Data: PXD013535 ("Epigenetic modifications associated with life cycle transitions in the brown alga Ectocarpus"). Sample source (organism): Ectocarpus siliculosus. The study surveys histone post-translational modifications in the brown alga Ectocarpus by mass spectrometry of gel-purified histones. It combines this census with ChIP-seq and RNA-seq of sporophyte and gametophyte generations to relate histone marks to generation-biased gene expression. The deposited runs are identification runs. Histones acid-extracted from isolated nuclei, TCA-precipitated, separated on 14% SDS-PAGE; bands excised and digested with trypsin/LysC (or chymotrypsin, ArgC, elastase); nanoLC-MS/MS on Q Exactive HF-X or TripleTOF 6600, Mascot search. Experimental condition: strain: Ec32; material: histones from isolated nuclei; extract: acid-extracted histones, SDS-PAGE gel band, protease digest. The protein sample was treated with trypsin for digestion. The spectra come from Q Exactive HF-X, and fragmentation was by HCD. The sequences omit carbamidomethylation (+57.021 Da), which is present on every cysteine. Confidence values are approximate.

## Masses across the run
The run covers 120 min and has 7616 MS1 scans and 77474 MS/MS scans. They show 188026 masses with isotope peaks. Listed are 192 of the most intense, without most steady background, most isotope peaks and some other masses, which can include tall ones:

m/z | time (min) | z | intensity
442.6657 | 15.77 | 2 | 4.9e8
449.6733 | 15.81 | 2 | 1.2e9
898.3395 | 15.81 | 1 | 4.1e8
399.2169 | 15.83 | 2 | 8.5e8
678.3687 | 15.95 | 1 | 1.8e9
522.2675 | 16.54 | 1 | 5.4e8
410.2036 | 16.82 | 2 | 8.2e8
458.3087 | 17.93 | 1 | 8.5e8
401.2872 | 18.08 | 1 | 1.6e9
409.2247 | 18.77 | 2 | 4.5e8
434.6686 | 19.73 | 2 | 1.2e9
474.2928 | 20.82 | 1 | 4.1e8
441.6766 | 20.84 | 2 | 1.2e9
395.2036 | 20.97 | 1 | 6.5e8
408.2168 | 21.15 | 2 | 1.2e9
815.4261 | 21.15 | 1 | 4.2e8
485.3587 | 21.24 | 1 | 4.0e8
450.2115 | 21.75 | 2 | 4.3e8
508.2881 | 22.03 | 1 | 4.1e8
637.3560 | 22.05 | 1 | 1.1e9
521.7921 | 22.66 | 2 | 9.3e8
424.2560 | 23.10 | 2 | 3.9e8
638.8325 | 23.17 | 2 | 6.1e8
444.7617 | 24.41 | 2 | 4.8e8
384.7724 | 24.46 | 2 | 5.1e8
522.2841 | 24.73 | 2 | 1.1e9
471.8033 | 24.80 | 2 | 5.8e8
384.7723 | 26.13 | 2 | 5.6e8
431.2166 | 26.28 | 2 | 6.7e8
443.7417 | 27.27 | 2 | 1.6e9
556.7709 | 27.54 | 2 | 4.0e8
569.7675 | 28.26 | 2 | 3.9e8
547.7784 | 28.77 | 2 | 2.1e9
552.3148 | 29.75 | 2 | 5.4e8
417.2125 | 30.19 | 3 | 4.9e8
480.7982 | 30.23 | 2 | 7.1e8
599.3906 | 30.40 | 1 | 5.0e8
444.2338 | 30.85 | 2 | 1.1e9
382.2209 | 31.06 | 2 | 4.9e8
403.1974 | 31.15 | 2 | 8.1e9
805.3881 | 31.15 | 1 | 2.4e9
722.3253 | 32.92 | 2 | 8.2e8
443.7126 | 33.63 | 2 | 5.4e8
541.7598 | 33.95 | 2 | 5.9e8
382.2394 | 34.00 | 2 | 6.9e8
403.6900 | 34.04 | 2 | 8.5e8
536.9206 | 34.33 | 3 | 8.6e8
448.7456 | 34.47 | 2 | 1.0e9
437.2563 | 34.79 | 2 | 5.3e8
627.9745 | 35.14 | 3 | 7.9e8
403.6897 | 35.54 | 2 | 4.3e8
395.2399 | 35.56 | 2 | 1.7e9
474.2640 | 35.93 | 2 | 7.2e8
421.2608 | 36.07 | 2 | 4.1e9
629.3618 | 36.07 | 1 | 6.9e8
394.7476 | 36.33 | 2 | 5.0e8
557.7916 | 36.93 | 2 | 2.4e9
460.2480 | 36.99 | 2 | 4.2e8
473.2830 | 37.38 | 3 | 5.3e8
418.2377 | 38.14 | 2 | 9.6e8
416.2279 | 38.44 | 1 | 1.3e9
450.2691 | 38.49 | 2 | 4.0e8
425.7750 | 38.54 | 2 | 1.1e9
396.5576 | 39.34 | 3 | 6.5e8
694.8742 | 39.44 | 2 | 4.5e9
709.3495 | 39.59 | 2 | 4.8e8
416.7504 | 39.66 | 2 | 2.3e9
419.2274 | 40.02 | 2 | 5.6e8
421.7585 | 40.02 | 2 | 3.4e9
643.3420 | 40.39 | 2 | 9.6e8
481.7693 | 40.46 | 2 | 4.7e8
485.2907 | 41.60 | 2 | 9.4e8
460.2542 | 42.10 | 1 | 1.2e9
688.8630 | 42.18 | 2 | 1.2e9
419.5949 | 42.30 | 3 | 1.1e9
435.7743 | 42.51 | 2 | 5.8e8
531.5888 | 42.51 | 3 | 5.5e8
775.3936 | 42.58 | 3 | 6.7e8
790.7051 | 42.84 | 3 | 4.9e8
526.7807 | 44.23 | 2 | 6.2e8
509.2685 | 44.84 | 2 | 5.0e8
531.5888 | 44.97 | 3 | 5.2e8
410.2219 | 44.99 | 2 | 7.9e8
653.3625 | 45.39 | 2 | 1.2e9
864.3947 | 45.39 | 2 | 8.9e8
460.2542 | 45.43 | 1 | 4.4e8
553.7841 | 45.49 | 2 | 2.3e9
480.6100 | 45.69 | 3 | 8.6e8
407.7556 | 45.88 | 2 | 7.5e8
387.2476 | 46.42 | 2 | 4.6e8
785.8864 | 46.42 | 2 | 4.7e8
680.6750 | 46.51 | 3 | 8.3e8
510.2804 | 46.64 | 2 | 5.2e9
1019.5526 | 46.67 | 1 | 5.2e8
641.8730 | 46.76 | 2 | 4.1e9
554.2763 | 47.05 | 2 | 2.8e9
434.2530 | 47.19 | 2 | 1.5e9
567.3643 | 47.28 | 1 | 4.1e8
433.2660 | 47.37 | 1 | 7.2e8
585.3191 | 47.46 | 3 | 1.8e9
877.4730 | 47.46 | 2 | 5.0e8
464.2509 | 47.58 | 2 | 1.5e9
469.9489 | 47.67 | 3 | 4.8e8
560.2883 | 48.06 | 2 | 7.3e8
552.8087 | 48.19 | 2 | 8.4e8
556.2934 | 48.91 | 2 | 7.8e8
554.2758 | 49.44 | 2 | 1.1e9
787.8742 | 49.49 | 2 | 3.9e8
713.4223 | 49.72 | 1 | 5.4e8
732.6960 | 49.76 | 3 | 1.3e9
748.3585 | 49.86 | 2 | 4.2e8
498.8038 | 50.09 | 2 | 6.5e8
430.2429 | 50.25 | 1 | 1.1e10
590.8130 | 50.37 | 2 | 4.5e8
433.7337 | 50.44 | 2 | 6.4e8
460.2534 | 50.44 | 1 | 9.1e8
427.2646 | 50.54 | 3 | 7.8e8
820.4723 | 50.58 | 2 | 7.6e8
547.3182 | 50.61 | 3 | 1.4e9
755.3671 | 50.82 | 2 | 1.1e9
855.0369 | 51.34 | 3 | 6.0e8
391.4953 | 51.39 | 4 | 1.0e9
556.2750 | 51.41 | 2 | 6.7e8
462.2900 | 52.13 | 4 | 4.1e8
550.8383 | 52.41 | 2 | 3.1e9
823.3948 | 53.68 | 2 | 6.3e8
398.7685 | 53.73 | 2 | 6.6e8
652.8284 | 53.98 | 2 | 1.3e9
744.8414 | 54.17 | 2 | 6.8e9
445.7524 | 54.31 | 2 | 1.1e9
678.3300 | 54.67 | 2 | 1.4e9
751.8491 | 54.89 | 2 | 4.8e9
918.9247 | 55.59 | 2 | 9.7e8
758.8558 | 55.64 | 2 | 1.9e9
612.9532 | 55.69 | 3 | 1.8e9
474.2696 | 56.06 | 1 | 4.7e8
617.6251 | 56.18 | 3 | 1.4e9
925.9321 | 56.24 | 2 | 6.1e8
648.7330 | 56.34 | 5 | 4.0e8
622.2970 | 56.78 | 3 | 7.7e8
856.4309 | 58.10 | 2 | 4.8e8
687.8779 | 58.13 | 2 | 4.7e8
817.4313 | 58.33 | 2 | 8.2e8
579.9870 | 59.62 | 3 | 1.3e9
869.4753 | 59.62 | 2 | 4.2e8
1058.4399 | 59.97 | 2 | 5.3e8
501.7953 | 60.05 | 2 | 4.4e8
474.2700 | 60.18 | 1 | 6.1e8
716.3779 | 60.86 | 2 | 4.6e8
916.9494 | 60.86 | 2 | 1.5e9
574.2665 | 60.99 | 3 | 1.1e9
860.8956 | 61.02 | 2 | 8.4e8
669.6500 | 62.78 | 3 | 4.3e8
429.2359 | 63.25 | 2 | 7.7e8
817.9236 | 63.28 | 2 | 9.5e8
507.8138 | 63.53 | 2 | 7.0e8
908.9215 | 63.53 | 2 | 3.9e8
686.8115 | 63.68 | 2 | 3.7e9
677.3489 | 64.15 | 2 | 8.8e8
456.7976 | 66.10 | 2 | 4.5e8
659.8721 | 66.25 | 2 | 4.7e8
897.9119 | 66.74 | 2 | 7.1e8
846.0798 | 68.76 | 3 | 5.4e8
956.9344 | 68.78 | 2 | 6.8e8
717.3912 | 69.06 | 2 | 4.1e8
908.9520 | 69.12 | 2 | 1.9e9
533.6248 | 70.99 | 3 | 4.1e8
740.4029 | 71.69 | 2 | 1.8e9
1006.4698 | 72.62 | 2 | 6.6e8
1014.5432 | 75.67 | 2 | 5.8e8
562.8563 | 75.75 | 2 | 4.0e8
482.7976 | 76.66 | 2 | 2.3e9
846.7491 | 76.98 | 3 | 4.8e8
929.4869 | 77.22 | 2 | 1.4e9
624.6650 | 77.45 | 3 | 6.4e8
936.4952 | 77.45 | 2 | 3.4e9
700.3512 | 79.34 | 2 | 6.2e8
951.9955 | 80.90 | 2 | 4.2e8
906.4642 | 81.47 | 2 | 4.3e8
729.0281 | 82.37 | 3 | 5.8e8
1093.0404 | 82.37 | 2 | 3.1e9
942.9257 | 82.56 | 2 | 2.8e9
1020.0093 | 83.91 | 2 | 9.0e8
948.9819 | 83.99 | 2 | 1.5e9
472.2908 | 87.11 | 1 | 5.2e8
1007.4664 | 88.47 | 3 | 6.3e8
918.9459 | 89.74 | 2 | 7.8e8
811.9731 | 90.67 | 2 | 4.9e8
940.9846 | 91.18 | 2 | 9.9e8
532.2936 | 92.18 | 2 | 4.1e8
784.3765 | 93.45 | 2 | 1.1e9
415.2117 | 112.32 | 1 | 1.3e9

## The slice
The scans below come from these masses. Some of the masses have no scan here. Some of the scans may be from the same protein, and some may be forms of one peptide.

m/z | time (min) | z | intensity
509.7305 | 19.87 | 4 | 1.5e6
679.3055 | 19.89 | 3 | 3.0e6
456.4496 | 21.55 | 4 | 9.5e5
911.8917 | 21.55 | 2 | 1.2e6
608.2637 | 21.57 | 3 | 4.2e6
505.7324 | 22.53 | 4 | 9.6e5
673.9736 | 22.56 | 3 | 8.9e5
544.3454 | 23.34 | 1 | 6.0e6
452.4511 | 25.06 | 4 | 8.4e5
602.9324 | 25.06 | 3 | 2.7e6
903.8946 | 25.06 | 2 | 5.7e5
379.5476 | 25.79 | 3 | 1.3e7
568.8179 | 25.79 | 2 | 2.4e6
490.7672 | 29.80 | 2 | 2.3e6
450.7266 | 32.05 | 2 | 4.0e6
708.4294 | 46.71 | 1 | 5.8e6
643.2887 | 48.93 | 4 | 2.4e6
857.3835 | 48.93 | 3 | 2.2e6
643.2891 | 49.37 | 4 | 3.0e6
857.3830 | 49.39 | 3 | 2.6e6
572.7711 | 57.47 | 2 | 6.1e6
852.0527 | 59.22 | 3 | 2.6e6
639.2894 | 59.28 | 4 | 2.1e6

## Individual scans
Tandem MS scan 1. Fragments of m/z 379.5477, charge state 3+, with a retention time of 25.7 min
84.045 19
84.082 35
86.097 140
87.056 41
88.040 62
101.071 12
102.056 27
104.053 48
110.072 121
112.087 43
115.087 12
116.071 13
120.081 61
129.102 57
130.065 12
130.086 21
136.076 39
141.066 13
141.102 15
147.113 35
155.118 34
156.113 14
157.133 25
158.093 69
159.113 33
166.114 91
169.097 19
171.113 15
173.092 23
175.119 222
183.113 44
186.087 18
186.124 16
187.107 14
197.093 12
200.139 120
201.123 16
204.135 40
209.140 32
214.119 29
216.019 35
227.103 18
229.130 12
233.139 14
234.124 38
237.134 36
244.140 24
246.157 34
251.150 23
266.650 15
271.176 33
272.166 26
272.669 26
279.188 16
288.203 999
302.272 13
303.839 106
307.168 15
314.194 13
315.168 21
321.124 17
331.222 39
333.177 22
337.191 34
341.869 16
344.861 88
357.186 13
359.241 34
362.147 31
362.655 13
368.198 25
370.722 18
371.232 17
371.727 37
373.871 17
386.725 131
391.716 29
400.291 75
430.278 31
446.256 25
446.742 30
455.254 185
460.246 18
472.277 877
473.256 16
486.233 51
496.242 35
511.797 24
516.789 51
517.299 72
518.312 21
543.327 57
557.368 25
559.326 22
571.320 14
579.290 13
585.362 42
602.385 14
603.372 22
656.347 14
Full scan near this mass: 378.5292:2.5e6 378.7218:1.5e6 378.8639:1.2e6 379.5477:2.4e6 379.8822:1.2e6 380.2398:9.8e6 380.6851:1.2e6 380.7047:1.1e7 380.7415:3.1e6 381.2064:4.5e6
Peptide: NLHVNLDRR
Assignment confidence: 0.99
Other contenders: n/a
From: RNA-binding protein 8A (Esi_0189_0043, D7FPG0)
Peaks accounted for: 175.119 = y1, 331.222 = y2, 166.114 = y2(2+), 337.191 = y5(2+), 386.725 = y6(2+), 455.254 = y7(2+), 303.839 = y7(3+), 511.797 = y8(2+), 158.093 = y1-NH3, 314.194 = y2-NH3, 656.347 = y5-NH3, 446.742 = y7-NH3(2+), 87.056 = a1, 200.139 = a2, 373.871 = precursor-NH3(3+), 86.097 = immonium L/I, 88.040 = immonium D, 110.072 = immonium H, 112.087 = immonium R-NH3

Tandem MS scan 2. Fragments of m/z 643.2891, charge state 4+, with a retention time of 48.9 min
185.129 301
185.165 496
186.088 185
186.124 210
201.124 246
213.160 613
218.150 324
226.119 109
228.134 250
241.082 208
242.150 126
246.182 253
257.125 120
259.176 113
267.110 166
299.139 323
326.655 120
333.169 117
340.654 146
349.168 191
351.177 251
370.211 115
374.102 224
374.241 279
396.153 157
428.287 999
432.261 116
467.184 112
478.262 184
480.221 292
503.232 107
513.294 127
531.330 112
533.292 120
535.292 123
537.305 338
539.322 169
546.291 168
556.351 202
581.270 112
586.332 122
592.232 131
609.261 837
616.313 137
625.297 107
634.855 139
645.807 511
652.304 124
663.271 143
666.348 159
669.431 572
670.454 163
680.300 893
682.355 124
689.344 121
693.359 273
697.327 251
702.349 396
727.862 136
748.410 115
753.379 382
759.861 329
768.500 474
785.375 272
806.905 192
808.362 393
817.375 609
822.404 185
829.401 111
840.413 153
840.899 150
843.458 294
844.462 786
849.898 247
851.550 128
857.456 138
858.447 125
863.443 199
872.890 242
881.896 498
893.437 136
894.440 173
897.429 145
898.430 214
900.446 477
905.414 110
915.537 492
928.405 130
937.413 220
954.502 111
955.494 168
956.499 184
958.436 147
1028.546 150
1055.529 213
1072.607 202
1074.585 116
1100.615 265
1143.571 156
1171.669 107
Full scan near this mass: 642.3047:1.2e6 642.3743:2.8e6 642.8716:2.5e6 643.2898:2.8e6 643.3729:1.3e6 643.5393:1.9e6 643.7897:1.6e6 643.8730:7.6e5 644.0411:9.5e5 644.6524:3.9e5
Peptide: NVHEEAQEDDIM(ox)DKFSEYGAVK
Assignment confidence: 0.99
Other contenders: n/a
From: RNA-binding protein 8A (Esi_0189_0043, D7FPG0)
Peaks accounted for: 246.182 = y2, 374.241 = y4, 537.305 = y5, 666.348 = y6, 753.379 = y7, 900.446 = y8, 1028.546 = y9, 1143.571 = y10, 645.807 = y11(2+), 702.349 = y12(2+), 759.861 = y13(2+), 817.375 = y14(2+), 881.896 = y15(2+), 351.177 = b3, 480.221 = b4, 609.261 = b5, 680.300 = b6, 340.654 = b6(2+), 808.362 = b7, 727.862 = y13-CH4SO(2+), 785.375 = y14-CH4SO(2+), 849.898 = y15-CH4SO(2+), 872.890 = y15-H2O(2+), 333.169 = b3-H2O, 592.232 = b5-NH3, 663.271 = b6-NH3, 186.124 = a2, 581.270 = a5, 652.304 = a6, 228.134 = int. GAV, 396.153 = int. HEE
Probably mixed in: IAGQM(ox)VLQPIAK/2 at m/z 642.87, with 185.129 = b2, 218.150 = y2, 242.150 = b3, 370.211 = b4, 428.287 = y4, 556.351 = y5, 616.313 = b6, 669.431 = y6, 768.500 = y7, 857.456 = b8, 915.537 = y8, 1100.615 = y10

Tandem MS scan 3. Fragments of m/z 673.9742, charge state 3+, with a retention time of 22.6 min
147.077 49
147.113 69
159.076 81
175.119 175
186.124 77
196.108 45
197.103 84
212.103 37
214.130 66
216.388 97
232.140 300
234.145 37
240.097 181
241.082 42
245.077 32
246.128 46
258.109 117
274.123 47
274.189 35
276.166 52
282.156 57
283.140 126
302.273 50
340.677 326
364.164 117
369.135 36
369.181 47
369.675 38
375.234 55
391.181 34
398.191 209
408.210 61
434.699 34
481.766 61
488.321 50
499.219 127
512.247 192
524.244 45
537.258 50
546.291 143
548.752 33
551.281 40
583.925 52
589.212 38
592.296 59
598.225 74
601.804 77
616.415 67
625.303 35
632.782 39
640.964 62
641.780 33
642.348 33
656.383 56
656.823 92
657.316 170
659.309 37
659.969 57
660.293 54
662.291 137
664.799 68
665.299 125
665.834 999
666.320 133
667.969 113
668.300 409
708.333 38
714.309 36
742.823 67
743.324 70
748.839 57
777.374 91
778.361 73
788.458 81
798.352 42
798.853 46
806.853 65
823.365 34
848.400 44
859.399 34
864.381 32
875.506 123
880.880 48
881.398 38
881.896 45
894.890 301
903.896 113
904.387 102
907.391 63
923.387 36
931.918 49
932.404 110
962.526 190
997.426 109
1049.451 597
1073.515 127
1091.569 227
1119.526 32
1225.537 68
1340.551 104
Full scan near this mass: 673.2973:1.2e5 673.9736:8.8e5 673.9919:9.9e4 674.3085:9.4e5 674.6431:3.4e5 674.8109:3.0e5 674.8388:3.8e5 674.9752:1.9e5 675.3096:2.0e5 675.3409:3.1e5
Peptide: GRGHQGGSMEVEDRYEGR
Assignment confidence: 0.99
Other contenders: n/a
From: RNA-binding protein 8A (Esi_0189_0043, D7FPG0)
Peaks accounted for: 175.119 = y1, 232.140 = y2, 524.244 = y4, 340.677 = y5(2+), 398.191 = y6(2+), 512.247 = y8(2+), 714.309 = y12(2+), 742.823 = y13(2+), 806.853 = y14(2+), 583.925 = y15(3+), 903.896 = y16(2+), 214.130 = b2, 408.210 = b4, 369.181 = b8(2+), 434.699 = b9(2+), 997.426 = b10, 499.219 = b10(2+), 548.752 = b11(2+), 1225.537 = b12, 1340.551 = b13, 748.839 = b14(2+), 894.890 = b16(2+), 777.374 = y6-H2O, 907.391 = y7-NH3, 798.352 = y14-NH3(2+), 197.103 = b2-NH3, 391.181 = b4-NH3, 667.969 = precursor-H2O(3+), 668.300 = precursor-NH3(3+), 743.324 = y13(2+) M+1, 798.853 = y14-NH3(2+) M+1

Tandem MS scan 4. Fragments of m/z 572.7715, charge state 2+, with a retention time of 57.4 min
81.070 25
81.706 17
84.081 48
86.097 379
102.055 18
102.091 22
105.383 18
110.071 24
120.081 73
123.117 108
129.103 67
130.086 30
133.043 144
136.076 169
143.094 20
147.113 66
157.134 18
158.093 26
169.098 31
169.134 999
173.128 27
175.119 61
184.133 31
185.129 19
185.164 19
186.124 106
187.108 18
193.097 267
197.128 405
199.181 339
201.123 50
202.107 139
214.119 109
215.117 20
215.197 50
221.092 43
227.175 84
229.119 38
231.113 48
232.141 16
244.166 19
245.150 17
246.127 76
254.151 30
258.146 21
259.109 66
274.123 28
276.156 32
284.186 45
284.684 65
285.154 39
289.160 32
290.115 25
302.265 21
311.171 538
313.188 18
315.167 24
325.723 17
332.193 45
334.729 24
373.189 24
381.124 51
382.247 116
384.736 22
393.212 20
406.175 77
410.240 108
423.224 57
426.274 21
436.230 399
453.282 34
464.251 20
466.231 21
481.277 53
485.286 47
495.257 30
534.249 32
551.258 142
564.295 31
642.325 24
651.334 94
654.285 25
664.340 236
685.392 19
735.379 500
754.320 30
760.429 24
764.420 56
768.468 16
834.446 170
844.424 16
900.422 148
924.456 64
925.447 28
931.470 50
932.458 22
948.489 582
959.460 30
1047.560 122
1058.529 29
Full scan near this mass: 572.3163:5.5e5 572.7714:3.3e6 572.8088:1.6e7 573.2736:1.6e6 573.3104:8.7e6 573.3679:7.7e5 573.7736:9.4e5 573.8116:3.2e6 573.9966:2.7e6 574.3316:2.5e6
Peptide: GYCLVEFEK
Assignment confidence: 0.99
Other contenders: n/a
From: RNA-binding protein 8A (Esi_0189_0043, D7FPG0)
Peaks accounted for: 147.113 = y1, 276.156 = y2, 423.224 = y3, 651.334 = y5, 764.420 = y6, 924.456 = y7, 221.092 = b2, 381.124 = b3, 129.103 = y1-H2O, 130.086 = y1-NH3, 258.146 = y2-H2O, 193.097 = a2, 84.081 = immonium K-NH3, 86.097 = immonium L/I, 102.055 = immonium E, 120.081 = immonium F, 133.043 = immonium C(cam), 136.076 = immonium Y

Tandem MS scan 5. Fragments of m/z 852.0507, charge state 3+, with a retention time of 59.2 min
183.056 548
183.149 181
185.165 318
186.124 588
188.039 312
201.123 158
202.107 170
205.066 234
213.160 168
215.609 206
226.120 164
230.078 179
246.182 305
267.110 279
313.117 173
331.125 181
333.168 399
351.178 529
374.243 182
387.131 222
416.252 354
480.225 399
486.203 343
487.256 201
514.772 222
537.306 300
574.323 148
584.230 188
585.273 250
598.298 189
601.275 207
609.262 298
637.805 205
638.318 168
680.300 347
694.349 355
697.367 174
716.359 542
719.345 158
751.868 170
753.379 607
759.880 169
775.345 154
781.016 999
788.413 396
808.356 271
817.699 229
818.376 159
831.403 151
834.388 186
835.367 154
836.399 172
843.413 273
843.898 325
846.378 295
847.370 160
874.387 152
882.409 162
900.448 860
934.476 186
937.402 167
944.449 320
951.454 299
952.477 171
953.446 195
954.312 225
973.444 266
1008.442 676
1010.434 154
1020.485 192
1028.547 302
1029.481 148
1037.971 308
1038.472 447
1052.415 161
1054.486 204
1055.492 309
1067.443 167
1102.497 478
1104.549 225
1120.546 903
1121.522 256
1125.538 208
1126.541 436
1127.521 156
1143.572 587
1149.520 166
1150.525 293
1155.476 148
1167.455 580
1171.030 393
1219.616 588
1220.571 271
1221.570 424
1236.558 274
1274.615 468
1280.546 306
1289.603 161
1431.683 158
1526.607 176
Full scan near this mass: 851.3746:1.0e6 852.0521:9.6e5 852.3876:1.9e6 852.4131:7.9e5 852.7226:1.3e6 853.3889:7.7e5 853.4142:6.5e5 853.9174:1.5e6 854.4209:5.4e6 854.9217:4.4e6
Compared with scan 2, the neutral mass is about 16.00 Da lighter. The peaks in common include scan 2's b7, y2, y4, y5, y7, y8, y9 and y10. Shifted by that mass, divided by the ion's charge: scan 2's y11(2+) to 637.805, y12(2+) to 694.349, y13(2+) to 751.868.
Peptide: NVHEEAQEDDIMDKFSEYGAVK
Assignment confidence: 0.99
Other contenders: n/a
From: RNA-binding protein 8A (Esi_0189_0043, D7FPG0)
Peaks accounted for: 246.182 = y2, 374.243 = y4, 537.306 = y5, 753.379 = y7, 900.448 = y8, 1028.547 = y9, 514.772 = y9(2+), 1143.572 = y10, 1274.615 = y11, 637.805 = y11(2+), 694.349 = y12(2+), 751.868 = y13(2+), 973.444 = y17(2+), 1037.971 = y18(2+), 1102.497 = y19(2+), 1171.030 = y20(2+), 781.016 = y20(3+), 1220.571 = y21(2+), 351.178 = b3, 480.225 = b4, 609.262 = b5, 680.300 = b6, 808.356 = b7, 937.402 = b8, 1052.415 = b9, 1167.455 = b10, 584.230 = b10(2+), 1280.546 = b11, 1526.607 = b13, 1125.538 = y10-H2O, 1126.541 = y10-NH3, 333.168 = b3-H2O, 186.124 = a2, 846.378 = precursor-NH3(3+), 1038.472 = y18(2+) M+1

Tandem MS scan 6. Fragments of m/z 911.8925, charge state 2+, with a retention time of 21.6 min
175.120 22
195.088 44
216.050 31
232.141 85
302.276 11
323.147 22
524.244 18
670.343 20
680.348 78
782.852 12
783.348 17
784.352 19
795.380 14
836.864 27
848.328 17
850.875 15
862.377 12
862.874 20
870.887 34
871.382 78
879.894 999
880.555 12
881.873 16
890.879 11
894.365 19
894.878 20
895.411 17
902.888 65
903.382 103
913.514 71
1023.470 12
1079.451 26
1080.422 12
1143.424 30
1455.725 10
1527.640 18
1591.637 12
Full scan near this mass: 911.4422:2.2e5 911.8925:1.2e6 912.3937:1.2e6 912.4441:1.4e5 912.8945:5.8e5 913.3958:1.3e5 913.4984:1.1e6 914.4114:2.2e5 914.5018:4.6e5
Compared with scan 3, the neutral mass is about 197.13 Da lighter. The peaks in common include scan 3's y1, y2 and y4. Shifted by that mass: scan 3's b13 to 1143.424 (b11 here).
Peptide: GHQGGSM(ox)EVEDRYEGR
Assignment confidence: 0.99
Other contenders: n/a
From: RNA-binding protein 8A (Esi_0189_0043, D7FPG0)
Peaks accounted for: 175.120 = y1, 232.141 = y2, 524.244 = y4, 680.348 = y5, 795.380 = y6, 1023.470 = y8, 195.088 = b2, 323.147 = b3, 1143.424 = b11, 1591.637 = b14, 1527.640 = b14-CH4SO, 879.894 = precursor-CH4SO(2+), 902.888 = precursor-H2O(2+), 903.382 = precursor-NH3(2+)

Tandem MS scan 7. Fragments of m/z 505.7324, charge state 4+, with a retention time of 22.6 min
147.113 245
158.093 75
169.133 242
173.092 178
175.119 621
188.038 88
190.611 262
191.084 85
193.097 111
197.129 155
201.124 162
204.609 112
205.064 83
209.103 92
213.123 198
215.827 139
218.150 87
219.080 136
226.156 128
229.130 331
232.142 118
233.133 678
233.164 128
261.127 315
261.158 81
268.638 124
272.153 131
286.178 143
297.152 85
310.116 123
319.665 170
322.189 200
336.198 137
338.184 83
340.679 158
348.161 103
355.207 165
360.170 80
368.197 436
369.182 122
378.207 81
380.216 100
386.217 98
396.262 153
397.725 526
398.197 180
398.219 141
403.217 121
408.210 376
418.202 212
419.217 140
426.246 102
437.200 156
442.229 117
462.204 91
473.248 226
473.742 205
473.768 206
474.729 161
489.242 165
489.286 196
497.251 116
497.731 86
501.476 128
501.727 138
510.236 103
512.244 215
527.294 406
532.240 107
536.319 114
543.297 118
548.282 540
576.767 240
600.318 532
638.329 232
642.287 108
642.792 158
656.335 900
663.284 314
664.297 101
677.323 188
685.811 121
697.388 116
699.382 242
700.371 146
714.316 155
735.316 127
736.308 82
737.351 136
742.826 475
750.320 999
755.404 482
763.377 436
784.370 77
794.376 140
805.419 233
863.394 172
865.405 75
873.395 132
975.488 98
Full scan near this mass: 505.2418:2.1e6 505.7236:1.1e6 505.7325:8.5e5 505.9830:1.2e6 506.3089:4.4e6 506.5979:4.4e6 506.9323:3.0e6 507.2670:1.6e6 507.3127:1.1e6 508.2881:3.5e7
Same neutral mass as scan 3, in a different charge state and at about the same time. Shared peaks include scan 3's b8(2+), y1, y2, y5(2+), y6(2+), y8(2+), y12(2+) and y13(2+).
Peptide: GRGHQGGSMEVEDRYEGR
Assignment confidence: 0.99
Other contenders: n/a
From: RNA-binding protein 8A (Esi_0189_0043, D7FPG0)
Peaks accounted for: 175.119 = y1, 232.142 = y2, 340.679 = y5(2+), 398.197 = y6(2+), 512.244 = y8(2+), 576.767 = y9(2+), 642.287 = y10(2+), 685.811 = y11(2+), 714.316 = y12(2+), 742.826 = y13(2+), 408.210 = b4, 204.609 = b4(2+), 268.638 = b5(2+), 297.152 = b6(2+), 737.351 = b8, 369.182 = b8(2+), 158.093 = y1-NH3, 360.170 = b8-H2O(2+), 380.216 = a4, 501.476 = precursor-NH3(4+), 501.727 = precursor-NH3(4+) M+1, 642.792 = y10(2+) M+1
Probably mixed in: KPVAM(ox)GYVETAHAK/3 at m/z 506.60, with 147.113 = y1, 218.150 = y2, 226.156 = b2, 355.207 = y3, 396.262 = b4, 426.246 = y4, 527.294 = y5, 543.297 = b5, 600.318 = b6, 656.335 = y6, 755.404 = y7, 763.377 = b7, 975.488 = y9

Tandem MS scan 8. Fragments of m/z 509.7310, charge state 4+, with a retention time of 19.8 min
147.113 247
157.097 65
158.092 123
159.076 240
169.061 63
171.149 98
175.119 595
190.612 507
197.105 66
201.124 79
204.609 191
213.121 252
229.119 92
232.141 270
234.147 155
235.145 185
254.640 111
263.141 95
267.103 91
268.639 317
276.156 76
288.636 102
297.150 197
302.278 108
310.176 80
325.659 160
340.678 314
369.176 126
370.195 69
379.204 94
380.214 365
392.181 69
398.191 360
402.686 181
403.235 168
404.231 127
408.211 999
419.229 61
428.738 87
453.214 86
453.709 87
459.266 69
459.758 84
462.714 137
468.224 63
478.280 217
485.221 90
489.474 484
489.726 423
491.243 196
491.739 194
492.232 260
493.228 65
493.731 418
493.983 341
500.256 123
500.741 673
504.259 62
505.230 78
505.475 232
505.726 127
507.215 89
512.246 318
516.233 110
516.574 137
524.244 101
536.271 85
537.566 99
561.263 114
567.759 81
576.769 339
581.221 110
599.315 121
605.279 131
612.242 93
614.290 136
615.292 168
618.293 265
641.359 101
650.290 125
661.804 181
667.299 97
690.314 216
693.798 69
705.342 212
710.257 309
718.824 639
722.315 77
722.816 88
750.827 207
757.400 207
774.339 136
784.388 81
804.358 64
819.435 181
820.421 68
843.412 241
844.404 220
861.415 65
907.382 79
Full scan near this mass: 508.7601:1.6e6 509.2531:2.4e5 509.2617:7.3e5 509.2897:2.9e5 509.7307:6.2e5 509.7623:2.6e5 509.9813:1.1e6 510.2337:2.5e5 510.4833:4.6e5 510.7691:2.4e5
Relative to scan 3, the neutral mass is about 15.99 Da heavier. The peaks in common include scan 3's b4, b8(2+), y1, y2, y4, y5(2+), y6(2+) and y8(2+). Shifted by that mass, divided by the ion's charge: that scan's b10(2+) to 507.215, y12(2+) to 722.315, y13(2+) to 750.827.
Peptide: GRGHQGGSM(ox)EVEDRYEGR
Assignment confidence: 0.99
Other contenders: n/a
From: RNA-binding protein 8A (Esi_0189_0043, D7FPG0)
Peaks accounted for: 175.119 = y1, 232.141 = y2, 524.244 = y4, 340.678 = y5(2+), 398.191 = y6(2+), 462.714 = y7(2+), 512.246 = y8(2+), 576.769 = y9(2+), 650.290 = y10(2+), 693.798 = y11(2+), 722.315 = y12(2+), 750.827 = y13(2+), 408.211 = b4, 204.609 = b4(2+), 536.271 = b5, 268.639 = b5(2+), 297.150 = b6(2+), 325.659 = b7(2+), 369.176 = b8(2+), 507.215 = b10(2+), 158.092 = y1-NH3, 453.709 = y7-H2O(2+), 567.759 = y9-H2O(2+), 661.804 = y11-CH4SO(2+), 690.314 = y12-CH4SO(2+), 718.824 = y13-CH4SO(2+), 197.105 = b2-NH3, 288.636 = b6-NH3(2+), 380.214 = a4, 493.731 = precursor-CH4SO(4+), 505.230 = precursor-H2O(4+), 505.475 = precursor-NH3(4+), 493.983 = precursor-CH4SO(4+) M+1, 505.726 = precursor-NH3(4+) M+1, 722.816 = y12(2+) M+1

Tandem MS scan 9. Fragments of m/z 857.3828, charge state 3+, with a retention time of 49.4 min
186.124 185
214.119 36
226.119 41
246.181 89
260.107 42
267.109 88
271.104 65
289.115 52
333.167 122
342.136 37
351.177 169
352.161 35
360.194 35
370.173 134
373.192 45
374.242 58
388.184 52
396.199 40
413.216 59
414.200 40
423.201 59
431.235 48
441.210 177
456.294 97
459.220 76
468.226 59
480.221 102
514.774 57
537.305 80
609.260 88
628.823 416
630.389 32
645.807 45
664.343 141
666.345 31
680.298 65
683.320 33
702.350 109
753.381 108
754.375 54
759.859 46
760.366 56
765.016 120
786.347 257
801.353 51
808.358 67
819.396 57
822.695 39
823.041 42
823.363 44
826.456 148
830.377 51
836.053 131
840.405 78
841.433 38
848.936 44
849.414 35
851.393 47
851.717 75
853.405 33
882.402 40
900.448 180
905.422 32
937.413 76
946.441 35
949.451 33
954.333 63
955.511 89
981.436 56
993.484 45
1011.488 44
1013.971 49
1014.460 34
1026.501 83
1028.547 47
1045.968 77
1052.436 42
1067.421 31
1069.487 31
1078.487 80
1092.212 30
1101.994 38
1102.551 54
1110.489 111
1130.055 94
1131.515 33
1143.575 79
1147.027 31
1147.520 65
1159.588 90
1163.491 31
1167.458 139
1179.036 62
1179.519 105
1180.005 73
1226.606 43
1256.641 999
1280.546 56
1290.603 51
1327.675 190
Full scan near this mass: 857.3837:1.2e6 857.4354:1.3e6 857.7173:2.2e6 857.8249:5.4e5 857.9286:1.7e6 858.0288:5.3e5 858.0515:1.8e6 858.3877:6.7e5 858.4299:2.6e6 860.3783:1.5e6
Same neutral mass as scan 2, at another charge and at about the same time. The peaks in common include that scan's y6, y7, y8, y9, y10, y11(2+), y12(2+) and y13(2+).
Peptide: NVHEEAQEDDIM(ox)DKFSEYGAVK
Assignment confidence: 0.99
Other contenders: n/a
From: RNA-binding protein 8A (Esi_0189_0043, D7FPG0)
Peaks accounted for: 246.181 = y2, 374.242 = y4, 537.305 = y5, 666.345 = y6, 753.381 = y7, 900.448 = y8, 1028.547 = y9, 514.774 = y9(2+), 1143.575 = y10, 1290.603 = y11, 645.807 = y11(2+), 702.350 = y12(2+), 759.859 = y13(2+), 981.436 = y17(2+), 1045.968 = y18(2+), 1110.489 = y19(2+), 1179.036 = y20(2+), 786.347 = y20(3+), 214.119 = b2, 351.177 = b3, 480.221 = b4, 609.260 = b5, 680.298 = b6, 808.358 = b7, 937.413 = b8, 1052.436 = b9, 1167.458 = b10, 1280.546 = b11, 1226.606 = y11-CH4SO, 949.451 = y17-CH4SO(2+), 1013.971 = y18-CH4SO(2+), 1078.487 = y19-CH4SO(2+), 1101.994 = y19-NH3(2+), 333.167 = b3-H2O, 186.124 = a2, 836.053 = precursor-CH4SO(3+), 851.393 = precursor-H2O(3+), 851.717 = precursor-NH3(3+)
Probably mixed in: SGGSVAPGFEGGQQPLAR/2 at m/z 857.93, with 289.115 = b4, 388.184 = b5, 456.294 = y4, 459.220 = b6, 760.366 = b9, 826.456 = y8, 1131.515 = b13, 1159.588 = y11, 1256.641 = y12, 1327.675 = y13

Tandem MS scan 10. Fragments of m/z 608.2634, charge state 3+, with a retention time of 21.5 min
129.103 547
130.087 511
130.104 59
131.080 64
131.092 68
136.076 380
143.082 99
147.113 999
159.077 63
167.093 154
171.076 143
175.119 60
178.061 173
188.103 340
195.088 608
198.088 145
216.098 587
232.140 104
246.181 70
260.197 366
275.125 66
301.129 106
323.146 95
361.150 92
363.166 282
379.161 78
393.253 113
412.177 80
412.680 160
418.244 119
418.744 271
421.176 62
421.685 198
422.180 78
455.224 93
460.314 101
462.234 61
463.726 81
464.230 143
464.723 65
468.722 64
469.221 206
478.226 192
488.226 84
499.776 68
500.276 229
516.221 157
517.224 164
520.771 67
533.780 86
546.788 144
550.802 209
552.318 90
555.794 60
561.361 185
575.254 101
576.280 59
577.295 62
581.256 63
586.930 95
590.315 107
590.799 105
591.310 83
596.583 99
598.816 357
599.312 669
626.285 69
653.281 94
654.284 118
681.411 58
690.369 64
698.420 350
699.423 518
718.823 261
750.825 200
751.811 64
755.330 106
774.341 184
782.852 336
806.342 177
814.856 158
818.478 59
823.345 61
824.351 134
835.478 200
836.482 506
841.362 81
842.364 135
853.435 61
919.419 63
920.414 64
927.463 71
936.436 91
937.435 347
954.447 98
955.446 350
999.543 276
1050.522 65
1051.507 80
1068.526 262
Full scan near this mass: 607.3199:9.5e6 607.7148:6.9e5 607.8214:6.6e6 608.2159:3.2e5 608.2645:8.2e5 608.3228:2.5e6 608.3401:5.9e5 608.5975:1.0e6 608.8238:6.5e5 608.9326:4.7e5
The same neutral mass as scan 6, at another charge and at about the same time. Shared peaks include scan 6's b2, b3, y1 and y2.
Peptide: GHQGGSM(ox)EVEDRYEGR
Assignment confidence: 0.90
Other contenders: n/a
From: RNA-binding protein 8A (Esi_0189_0043, D7FPG0)
Peaks accounted for: 175.119 = y1, 232.140 = y2, 750.825 = y13(2+), 814.856 = y14(2+), 195.088 = b2, 323.146 = b3, 718.823 = y13-CH4SO(2+), 782.852 = y14-CH4SO(2+), 806.342 = y14-NH3(2+), 167.093 = a2, 586.930 = precursor-CH4SO(3+), 136.076 = immonium Y
Probably mixed in: NTYHHTSLIK/2 at m/z 607.32, with 147.113 = y1, 216.098 = b2, 260.197 = y2, 379.161 = b3, 460.314 = y4, 516.221 = b4, 561.361 = y5, 653.281 = b5, 698.420 = y6, 835.478 = y7, 841.362 = b7, 954.447 = b8

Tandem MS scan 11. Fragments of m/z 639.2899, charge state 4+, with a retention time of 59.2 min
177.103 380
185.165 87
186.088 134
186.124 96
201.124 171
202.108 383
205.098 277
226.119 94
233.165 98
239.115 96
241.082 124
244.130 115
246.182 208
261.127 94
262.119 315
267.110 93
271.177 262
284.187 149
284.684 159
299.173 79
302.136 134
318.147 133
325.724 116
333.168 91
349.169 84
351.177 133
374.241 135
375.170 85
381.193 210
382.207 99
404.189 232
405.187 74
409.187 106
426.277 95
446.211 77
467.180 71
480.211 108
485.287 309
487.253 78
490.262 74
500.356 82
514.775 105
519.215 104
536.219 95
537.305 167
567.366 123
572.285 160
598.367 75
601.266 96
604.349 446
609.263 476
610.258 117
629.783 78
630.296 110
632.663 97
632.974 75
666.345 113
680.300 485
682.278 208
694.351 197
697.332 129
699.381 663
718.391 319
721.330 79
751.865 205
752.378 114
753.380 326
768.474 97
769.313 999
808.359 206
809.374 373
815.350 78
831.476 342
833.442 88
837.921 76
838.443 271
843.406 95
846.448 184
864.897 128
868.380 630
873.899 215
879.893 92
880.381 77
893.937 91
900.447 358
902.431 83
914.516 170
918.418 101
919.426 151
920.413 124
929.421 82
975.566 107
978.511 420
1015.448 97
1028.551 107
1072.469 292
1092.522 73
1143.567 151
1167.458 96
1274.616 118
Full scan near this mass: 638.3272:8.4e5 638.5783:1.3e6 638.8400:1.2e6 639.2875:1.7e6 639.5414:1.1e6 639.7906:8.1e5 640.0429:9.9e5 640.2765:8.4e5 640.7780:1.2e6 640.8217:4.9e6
The same neutral mass as scan 5, in a different charge state and at about the same time. The peaks in common include scan 5's y7, y8, y9, y9(2+), y10, y11, y12(2+) and y13(2+).
Peptide: NVHEEAQEDDIMDKFSEYGAVK
Assignment confidence: 0.99
Other contenders: n/a
From: RNA-binding protein 8A (Esi_0189_0043, D7FPG0)
Peaks accounted for: 246.182 = y2, 374.241 = y4, 537.305 = y5, 666.345 = y6, 753.380 = y7, 900.447 = y8, 1028.551 = y9, 514.775 = y9(2+), 1143.567 = y10, 572.285 = y10(2+), 1274.616 = y11, 694.351 = y12(2+), 751.865 = y13(2+), 809.374 = y14(2+), 873.899 = y15(2+), 351.177 = b3, 609.263 = b5, 680.300 = b6, 808.359 = b7, 1167.458 = b10, 601.266 = b15(3+), 864.897 = y15-H2O(2+), 929.421 = y16-NH3(2+), 333.168 = b3-H2O, 186.124 = a2, 375.170 = int. MDK

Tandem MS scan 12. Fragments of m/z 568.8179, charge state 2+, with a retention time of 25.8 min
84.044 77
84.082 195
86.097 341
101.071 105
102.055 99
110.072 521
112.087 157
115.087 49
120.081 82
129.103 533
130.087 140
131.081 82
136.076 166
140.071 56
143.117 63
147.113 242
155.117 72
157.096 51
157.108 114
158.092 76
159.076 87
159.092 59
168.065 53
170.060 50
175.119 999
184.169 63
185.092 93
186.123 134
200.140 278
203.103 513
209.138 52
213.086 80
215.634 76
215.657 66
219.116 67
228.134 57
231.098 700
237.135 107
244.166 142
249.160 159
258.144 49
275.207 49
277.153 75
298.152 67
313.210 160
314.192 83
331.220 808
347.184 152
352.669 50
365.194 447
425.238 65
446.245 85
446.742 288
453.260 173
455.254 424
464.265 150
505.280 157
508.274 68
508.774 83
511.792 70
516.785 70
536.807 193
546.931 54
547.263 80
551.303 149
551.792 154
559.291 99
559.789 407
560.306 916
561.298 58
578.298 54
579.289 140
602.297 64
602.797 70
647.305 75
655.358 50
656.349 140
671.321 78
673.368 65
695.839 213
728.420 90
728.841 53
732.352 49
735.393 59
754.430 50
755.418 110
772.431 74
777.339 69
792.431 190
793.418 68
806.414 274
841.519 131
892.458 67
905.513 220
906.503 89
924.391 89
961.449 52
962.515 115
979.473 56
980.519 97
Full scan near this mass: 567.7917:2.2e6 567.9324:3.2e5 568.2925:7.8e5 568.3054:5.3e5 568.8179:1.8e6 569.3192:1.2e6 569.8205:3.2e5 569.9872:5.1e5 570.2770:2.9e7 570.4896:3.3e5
The same neutral mass as scan 1, at another charge and at about the same time. The peaks in common include scan 1's y1, y2, y7(2+) and y8(2+).
Peptide: NLHVNLDRR
Assignment confidence: 0.99
Other contenders: n/a
From: RNA-binding protein 8A (Esi_0189_0043, D7FPG0)
Peaks accounted for: 175.119 = y1, 331.220 = y2, 446.245 = y3, 673.368 = y5, 772.431 = y6, 455.254 = y7(2+), 511.792 = y8(2+), 228.134 = b2, 365.194 = b3, 464.265 = b4, 578.298 = b5, 806.414 = b7, 962.515 = b8, 157.108 = y1-H2O, 158.092 = y1-NH3, 313.210 = y2-H2O, 314.192 = y2-NH3, 655.358 = y5-H2O, 656.349 = y5-NH3, 754.430 = y6-H2O, 755.418 = y6-NH3, 892.458 = y7-NH3, 446.742 = y7-NH3(2+), 347.184 = b3-H2O, 200.140 = a2, 560.306 = precursor-NH3(2+), 209.138 = int. HV-CO, 237.135 = int. HV, 86.097 = immonium L/I, 110.072 = immonium H, 112.087 = immonium R-NH3

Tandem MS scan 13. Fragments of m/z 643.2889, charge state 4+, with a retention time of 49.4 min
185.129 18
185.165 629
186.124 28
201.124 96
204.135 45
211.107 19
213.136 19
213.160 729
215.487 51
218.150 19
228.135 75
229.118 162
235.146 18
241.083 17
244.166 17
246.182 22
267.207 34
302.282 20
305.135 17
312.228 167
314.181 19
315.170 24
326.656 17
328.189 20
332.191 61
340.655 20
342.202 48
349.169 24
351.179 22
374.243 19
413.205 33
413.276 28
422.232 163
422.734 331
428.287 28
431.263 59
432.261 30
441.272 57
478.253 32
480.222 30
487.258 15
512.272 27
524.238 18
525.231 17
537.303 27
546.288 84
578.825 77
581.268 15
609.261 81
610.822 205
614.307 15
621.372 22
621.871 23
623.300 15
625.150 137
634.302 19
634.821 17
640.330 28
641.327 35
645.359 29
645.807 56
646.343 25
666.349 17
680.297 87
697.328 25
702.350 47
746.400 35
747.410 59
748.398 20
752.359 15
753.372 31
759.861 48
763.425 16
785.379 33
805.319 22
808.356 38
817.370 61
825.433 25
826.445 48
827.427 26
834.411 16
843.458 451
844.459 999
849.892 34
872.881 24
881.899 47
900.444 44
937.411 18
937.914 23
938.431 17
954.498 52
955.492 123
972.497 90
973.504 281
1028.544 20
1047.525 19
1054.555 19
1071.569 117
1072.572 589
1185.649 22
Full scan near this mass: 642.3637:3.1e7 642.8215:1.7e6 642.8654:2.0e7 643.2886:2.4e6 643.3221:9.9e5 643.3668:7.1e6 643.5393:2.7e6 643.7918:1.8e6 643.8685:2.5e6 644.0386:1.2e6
Same neutral mass as scan 9, at another charge and at about the same time. The peaks in common include that scan's y5, y6, y7, y8, y9, y11(2+), y12(2+) and y13(2+).
Peptide: NVHEEAQEDDIM(ox)DKFSEYGAVK
Assignment confidence: 0.90
Other contenders: n/a
From: RNA-binding protein 8A (Esi_0189_0043, D7FPG0)
Peaks accounted for: 246.182 = y2, 374.243 = y4, 537.303 = y5, 666.349 = y6, 753.372 = y7, 900.444 = y8, 1028.544 = y9, 645.807 = y11(2+), 702.350 = y12(2+), 759.861 = y13(2+), 817.370 = y14(2+), 881.899 = y15(2+), 351.179 = b3, 480.222 = b4, 609.261 = b5, 305.135 = b5(2+), 680.297 = b6, 340.655 = b6(2+), 808.356 = b7, 937.411 = b8, 785.379 = y14-CH4SO(2+), 872.881 = y15-H2O(2+), 186.124 = a2, 581.268 = a5
Probably mixed in: VIVQPTVDVQGK/2 at m/z 641.87, with 204.135 = y2, 213.160 = b2, 312.228 = b3, 332.191 = y3, 431.263 = y4, 546.288 = y5, 645.359 = y6, 843.458 = y8

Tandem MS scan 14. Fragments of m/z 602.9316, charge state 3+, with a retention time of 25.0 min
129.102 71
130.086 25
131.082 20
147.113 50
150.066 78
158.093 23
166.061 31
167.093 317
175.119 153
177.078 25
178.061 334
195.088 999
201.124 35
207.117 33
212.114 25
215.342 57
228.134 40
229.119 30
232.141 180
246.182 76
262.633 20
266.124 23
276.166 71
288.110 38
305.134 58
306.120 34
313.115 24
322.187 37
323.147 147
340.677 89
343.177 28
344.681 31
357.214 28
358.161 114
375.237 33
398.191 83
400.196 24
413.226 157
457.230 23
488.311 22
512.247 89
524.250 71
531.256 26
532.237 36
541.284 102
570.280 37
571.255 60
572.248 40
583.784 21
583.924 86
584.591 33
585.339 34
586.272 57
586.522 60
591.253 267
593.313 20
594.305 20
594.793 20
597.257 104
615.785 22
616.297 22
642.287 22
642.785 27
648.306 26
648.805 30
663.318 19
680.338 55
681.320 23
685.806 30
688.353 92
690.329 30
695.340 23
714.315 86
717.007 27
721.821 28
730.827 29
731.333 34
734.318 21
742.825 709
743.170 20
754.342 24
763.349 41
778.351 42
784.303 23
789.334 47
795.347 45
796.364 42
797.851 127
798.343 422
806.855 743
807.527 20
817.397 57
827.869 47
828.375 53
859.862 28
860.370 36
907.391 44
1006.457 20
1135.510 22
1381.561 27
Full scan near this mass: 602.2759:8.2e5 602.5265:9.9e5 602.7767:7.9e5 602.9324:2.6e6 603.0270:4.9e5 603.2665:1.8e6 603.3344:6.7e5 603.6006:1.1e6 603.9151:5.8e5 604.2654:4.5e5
Relative to scan 10, the neutral mass is about 16.00 Da lighter. Shared peaks include scan 10's b2, b3, y1 and y2. Moved by the same mass, divided by the ion's charge: that scan's y13(2+) to 742.825, y14(2+) to 806.855.
Peptide: GHQGGSMEVEDRYEGR
Assignment confidence: 0.99
Other contenders: n/a
From: RNA-binding protein 8A (Esi_0189_0043, D7FPG0)
Peaks accounted for: 175.119 = y1, 232.141 = y2, 524.250 = y4, 340.677 = y5(2+), 398.191 = y6(2+), 512.247 = y8(2+), 685.806 = y11(2+), 714.315 = y12(2+), 742.825 = y13(2+), 806.855 = y14(2+), 583.924 = y15(3+), 195.088 = b2, 323.147 = b3, 784.303 = b8, 158.093 = y1-NH3, 663.318 = y5-NH3, 778.351 = y6-NH3, 907.391 = y7-NH3, 1006.457 = y8-NH3, 1135.510 = y9-NH3, 734.318 = y13-NH3(2+), 797.851 = y14-H2O(2+), 798.343 = y14-NH3(2+), 177.078 = b2-H2O, 305.134 = b3-H2O, 306.120 = b3-NH3, 167.093 = a2, 597.257 = precursor-NH3(3+), 201.124 = int. EV-CO, 229.119 = int. EV, 266.124 = int. HQ, 358.161 = int. EVE

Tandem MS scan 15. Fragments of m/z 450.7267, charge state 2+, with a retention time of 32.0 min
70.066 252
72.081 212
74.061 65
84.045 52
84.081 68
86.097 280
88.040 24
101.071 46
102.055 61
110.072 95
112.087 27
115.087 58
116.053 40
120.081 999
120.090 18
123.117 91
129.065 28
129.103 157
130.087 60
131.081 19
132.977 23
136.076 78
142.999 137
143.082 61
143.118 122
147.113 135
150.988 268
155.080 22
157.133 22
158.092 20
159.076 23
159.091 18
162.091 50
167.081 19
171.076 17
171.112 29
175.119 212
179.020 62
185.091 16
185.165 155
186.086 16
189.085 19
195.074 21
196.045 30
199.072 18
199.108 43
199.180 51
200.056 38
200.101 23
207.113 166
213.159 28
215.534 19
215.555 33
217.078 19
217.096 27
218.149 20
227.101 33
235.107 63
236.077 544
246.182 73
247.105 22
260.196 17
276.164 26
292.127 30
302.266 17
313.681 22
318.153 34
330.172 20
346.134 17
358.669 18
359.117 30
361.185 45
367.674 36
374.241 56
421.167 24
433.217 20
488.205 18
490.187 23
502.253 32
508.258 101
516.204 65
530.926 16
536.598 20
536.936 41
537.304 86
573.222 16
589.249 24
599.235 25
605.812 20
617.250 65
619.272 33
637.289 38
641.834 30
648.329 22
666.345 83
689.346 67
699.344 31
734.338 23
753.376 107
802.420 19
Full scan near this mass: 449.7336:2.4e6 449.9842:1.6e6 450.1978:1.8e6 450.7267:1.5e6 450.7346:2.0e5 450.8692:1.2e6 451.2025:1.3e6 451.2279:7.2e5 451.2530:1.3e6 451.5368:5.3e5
Compared with scan 5, the neutral mass is about 1653.69 Da lighter. Shared peaks include that scan's y2, y4, y5 and y7.
Peptide: FSEYGAVK
Assignment confidence: 0.99
Other contenders: n/a
From: RNA-binding protein 8A (Esi_0189_0043, D7FPG0)
Peaks accounted for: 147.113 = y1, 246.182 = y2, 374.241 = y4, 537.304 = y5, 666.345 = y6, 753.376 = y7, 235.107 = b2, 129.103 = y1-H2O, 130.087 = y1-NH3, 648.329 = y6-H2O, 217.096 = b2-H2O, 207.113 = a2, 292.127 = int. YGA, 72.081 = immonium V, 84.045 = immonium E-H2O, 84.081 = immonium K-NH3, 102.055 = immonium E, 120.081 = immonium F, 136.076 = immonium Y

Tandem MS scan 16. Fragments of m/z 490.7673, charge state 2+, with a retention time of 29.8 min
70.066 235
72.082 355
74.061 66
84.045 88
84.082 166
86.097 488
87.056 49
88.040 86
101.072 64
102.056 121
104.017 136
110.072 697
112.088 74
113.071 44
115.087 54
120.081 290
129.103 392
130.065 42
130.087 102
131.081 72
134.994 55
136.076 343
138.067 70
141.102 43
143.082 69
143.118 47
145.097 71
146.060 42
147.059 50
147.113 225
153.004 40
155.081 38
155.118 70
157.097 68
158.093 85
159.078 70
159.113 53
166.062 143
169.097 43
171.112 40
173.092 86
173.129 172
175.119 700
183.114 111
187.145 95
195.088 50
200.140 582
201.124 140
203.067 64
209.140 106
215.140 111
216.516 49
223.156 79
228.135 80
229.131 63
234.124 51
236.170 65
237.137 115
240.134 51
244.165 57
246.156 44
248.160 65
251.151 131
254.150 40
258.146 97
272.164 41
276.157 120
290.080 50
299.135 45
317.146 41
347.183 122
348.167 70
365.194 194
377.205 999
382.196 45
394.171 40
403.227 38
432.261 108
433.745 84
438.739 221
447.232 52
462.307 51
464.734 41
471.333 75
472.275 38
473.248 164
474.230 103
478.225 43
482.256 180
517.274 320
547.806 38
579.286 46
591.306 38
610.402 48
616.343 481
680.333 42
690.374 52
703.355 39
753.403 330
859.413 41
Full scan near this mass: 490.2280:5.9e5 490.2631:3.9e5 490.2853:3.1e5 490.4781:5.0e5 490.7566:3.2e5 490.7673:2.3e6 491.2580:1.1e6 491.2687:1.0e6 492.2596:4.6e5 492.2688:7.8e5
Relative to scan 12, the neutral mass is about 156.10 Da lighter. Shared peaks include that scan's b2, b3 and y1. Shifted by that mass, divided by the ion's charge: scan 12's y5 to 517.274 (y4 here), y6 to 616.343 (y5 here), y7(2+) to 377.205 (y6(2+) here), y8(2+) to 433.745 (y7(2+) here).
Peptide: NLHVNLDR
Assignment confidence: 0.99
Other contenders: n/a
From: RNA-binding protein 8A (Esi_0189_0043, D7FPG0)
Peaks accounted for: 175.119 = y1, 403.227 = y3, 517.274 = y4, 616.343 = y5, 753.403 = y6, 377.205 = y6(2+), 433.745 = y7(2+), 228.135 = b2, 365.194 = b3, 158.093 = y1-NH3, 347.183 = b3-H2O, 348.167 = b3-NH3, 447.232 = b4-NH3, 87.056 = a1, 200.140 = a2, 482.256 = precursor-NH3(2+), 209.140 = int. HV-CO, 223.156 = int. LH-CO, 237.137 = int. HV, 251.151 = int. LH, 72.082 = immonium V, 86.097 = immonium L/I, 88.040 = immonium D, 110.072 = immonium H, 112.088 = immonium R-NH3

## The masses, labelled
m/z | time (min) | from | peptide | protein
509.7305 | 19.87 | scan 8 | GRGHQGGSM(ox)EVEDRYEGR | RNA-binding protein 8A (D7FPG0)
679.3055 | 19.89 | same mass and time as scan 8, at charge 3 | GRGHQGGSM(ox)EVEDRYEGR | RNA-binding protein 8A (D7FPG0)
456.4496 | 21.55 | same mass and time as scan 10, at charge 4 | GHQGGSM(ox)EVEDRYEGR | RNA-binding protein 8A (D7FPG0)
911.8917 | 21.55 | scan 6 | GHQGGSM(ox)EVEDRYEGR | RNA-binding protein 8A (D7FPG0)
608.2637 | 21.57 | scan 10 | GHQGGSM(ox)EVEDRYEGR | RNA-binding protein 8A (D7FPG0)
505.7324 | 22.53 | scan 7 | GRGHQGGSMEVEDRYEGR | RNA-binding protein 8A (D7FPG0)
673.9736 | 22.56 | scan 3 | GRGHQGGSMEVEDRYEGR | RNA-binding protein 8A (D7FPG0)
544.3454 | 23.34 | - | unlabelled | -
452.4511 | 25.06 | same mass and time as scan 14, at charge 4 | GHQGGSMEVEDRYEGR | RNA-binding protein 8A (D7FPG0)
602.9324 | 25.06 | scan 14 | GHQGGSMEVEDRYEGR | RNA-binding protein 8A (D7FPG0)
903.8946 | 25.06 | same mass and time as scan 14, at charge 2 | GHQGGSMEVEDRYEGR | RNA-binding protein 8A (D7FPG0)
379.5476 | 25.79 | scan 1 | NLHVNLDRR | RNA-binding protein 8A (D7FPG0)
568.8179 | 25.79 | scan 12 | NLHVNLDRR | RNA-binding protein 8A (D7FPG0)
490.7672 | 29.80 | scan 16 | NLHVNLDR | RNA-binding protein 8A (D7FPG0)
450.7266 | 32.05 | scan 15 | FSEYGAVK | RNA-binding protein 8A (D7FPG0)
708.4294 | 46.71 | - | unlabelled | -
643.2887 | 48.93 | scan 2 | NVHEEAQEDDIM(ox)DKFSEYGAVK | RNA-binding protein 8A (D7FPG0)
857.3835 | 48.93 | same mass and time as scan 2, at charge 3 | NVHEEAQEDDIM(ox)DKFSEYGAVK | RNA-binding protein 8A (D7FPG0)
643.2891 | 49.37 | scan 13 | NVHEEAQEDDIM(ox)DKFSEYGAVK | RNA-binding protein 8A (D7FPG0)
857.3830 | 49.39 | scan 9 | NVHEEAQEDDIM(ox)DKFSEYGAVK | RNA-binding protein 8A (D7FPG0)
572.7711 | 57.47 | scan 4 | GYCLVEFEK | RNA-binding protein 8A (D7FPG0)
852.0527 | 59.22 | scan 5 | NVHEEAQEDDIMDKFSEYGAVK | RNA-binding protein 8A (D7FPG0)
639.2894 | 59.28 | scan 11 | NVHEEAQEDDIMDKFSEYGAVK | RNA-binding protein 8A (D7FPG0)

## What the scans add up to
- Scans 1, 2, 3, 4, 5, 6, 7, 8, 9, 10, 11, 12, 13, 14, 15 and 16: 7 peptides of RNA-binding protein 8A (Esi_0189_0043, D7FPG0). These scans cover residues 62-79, 107-137 and 143-151 of its 192 residues.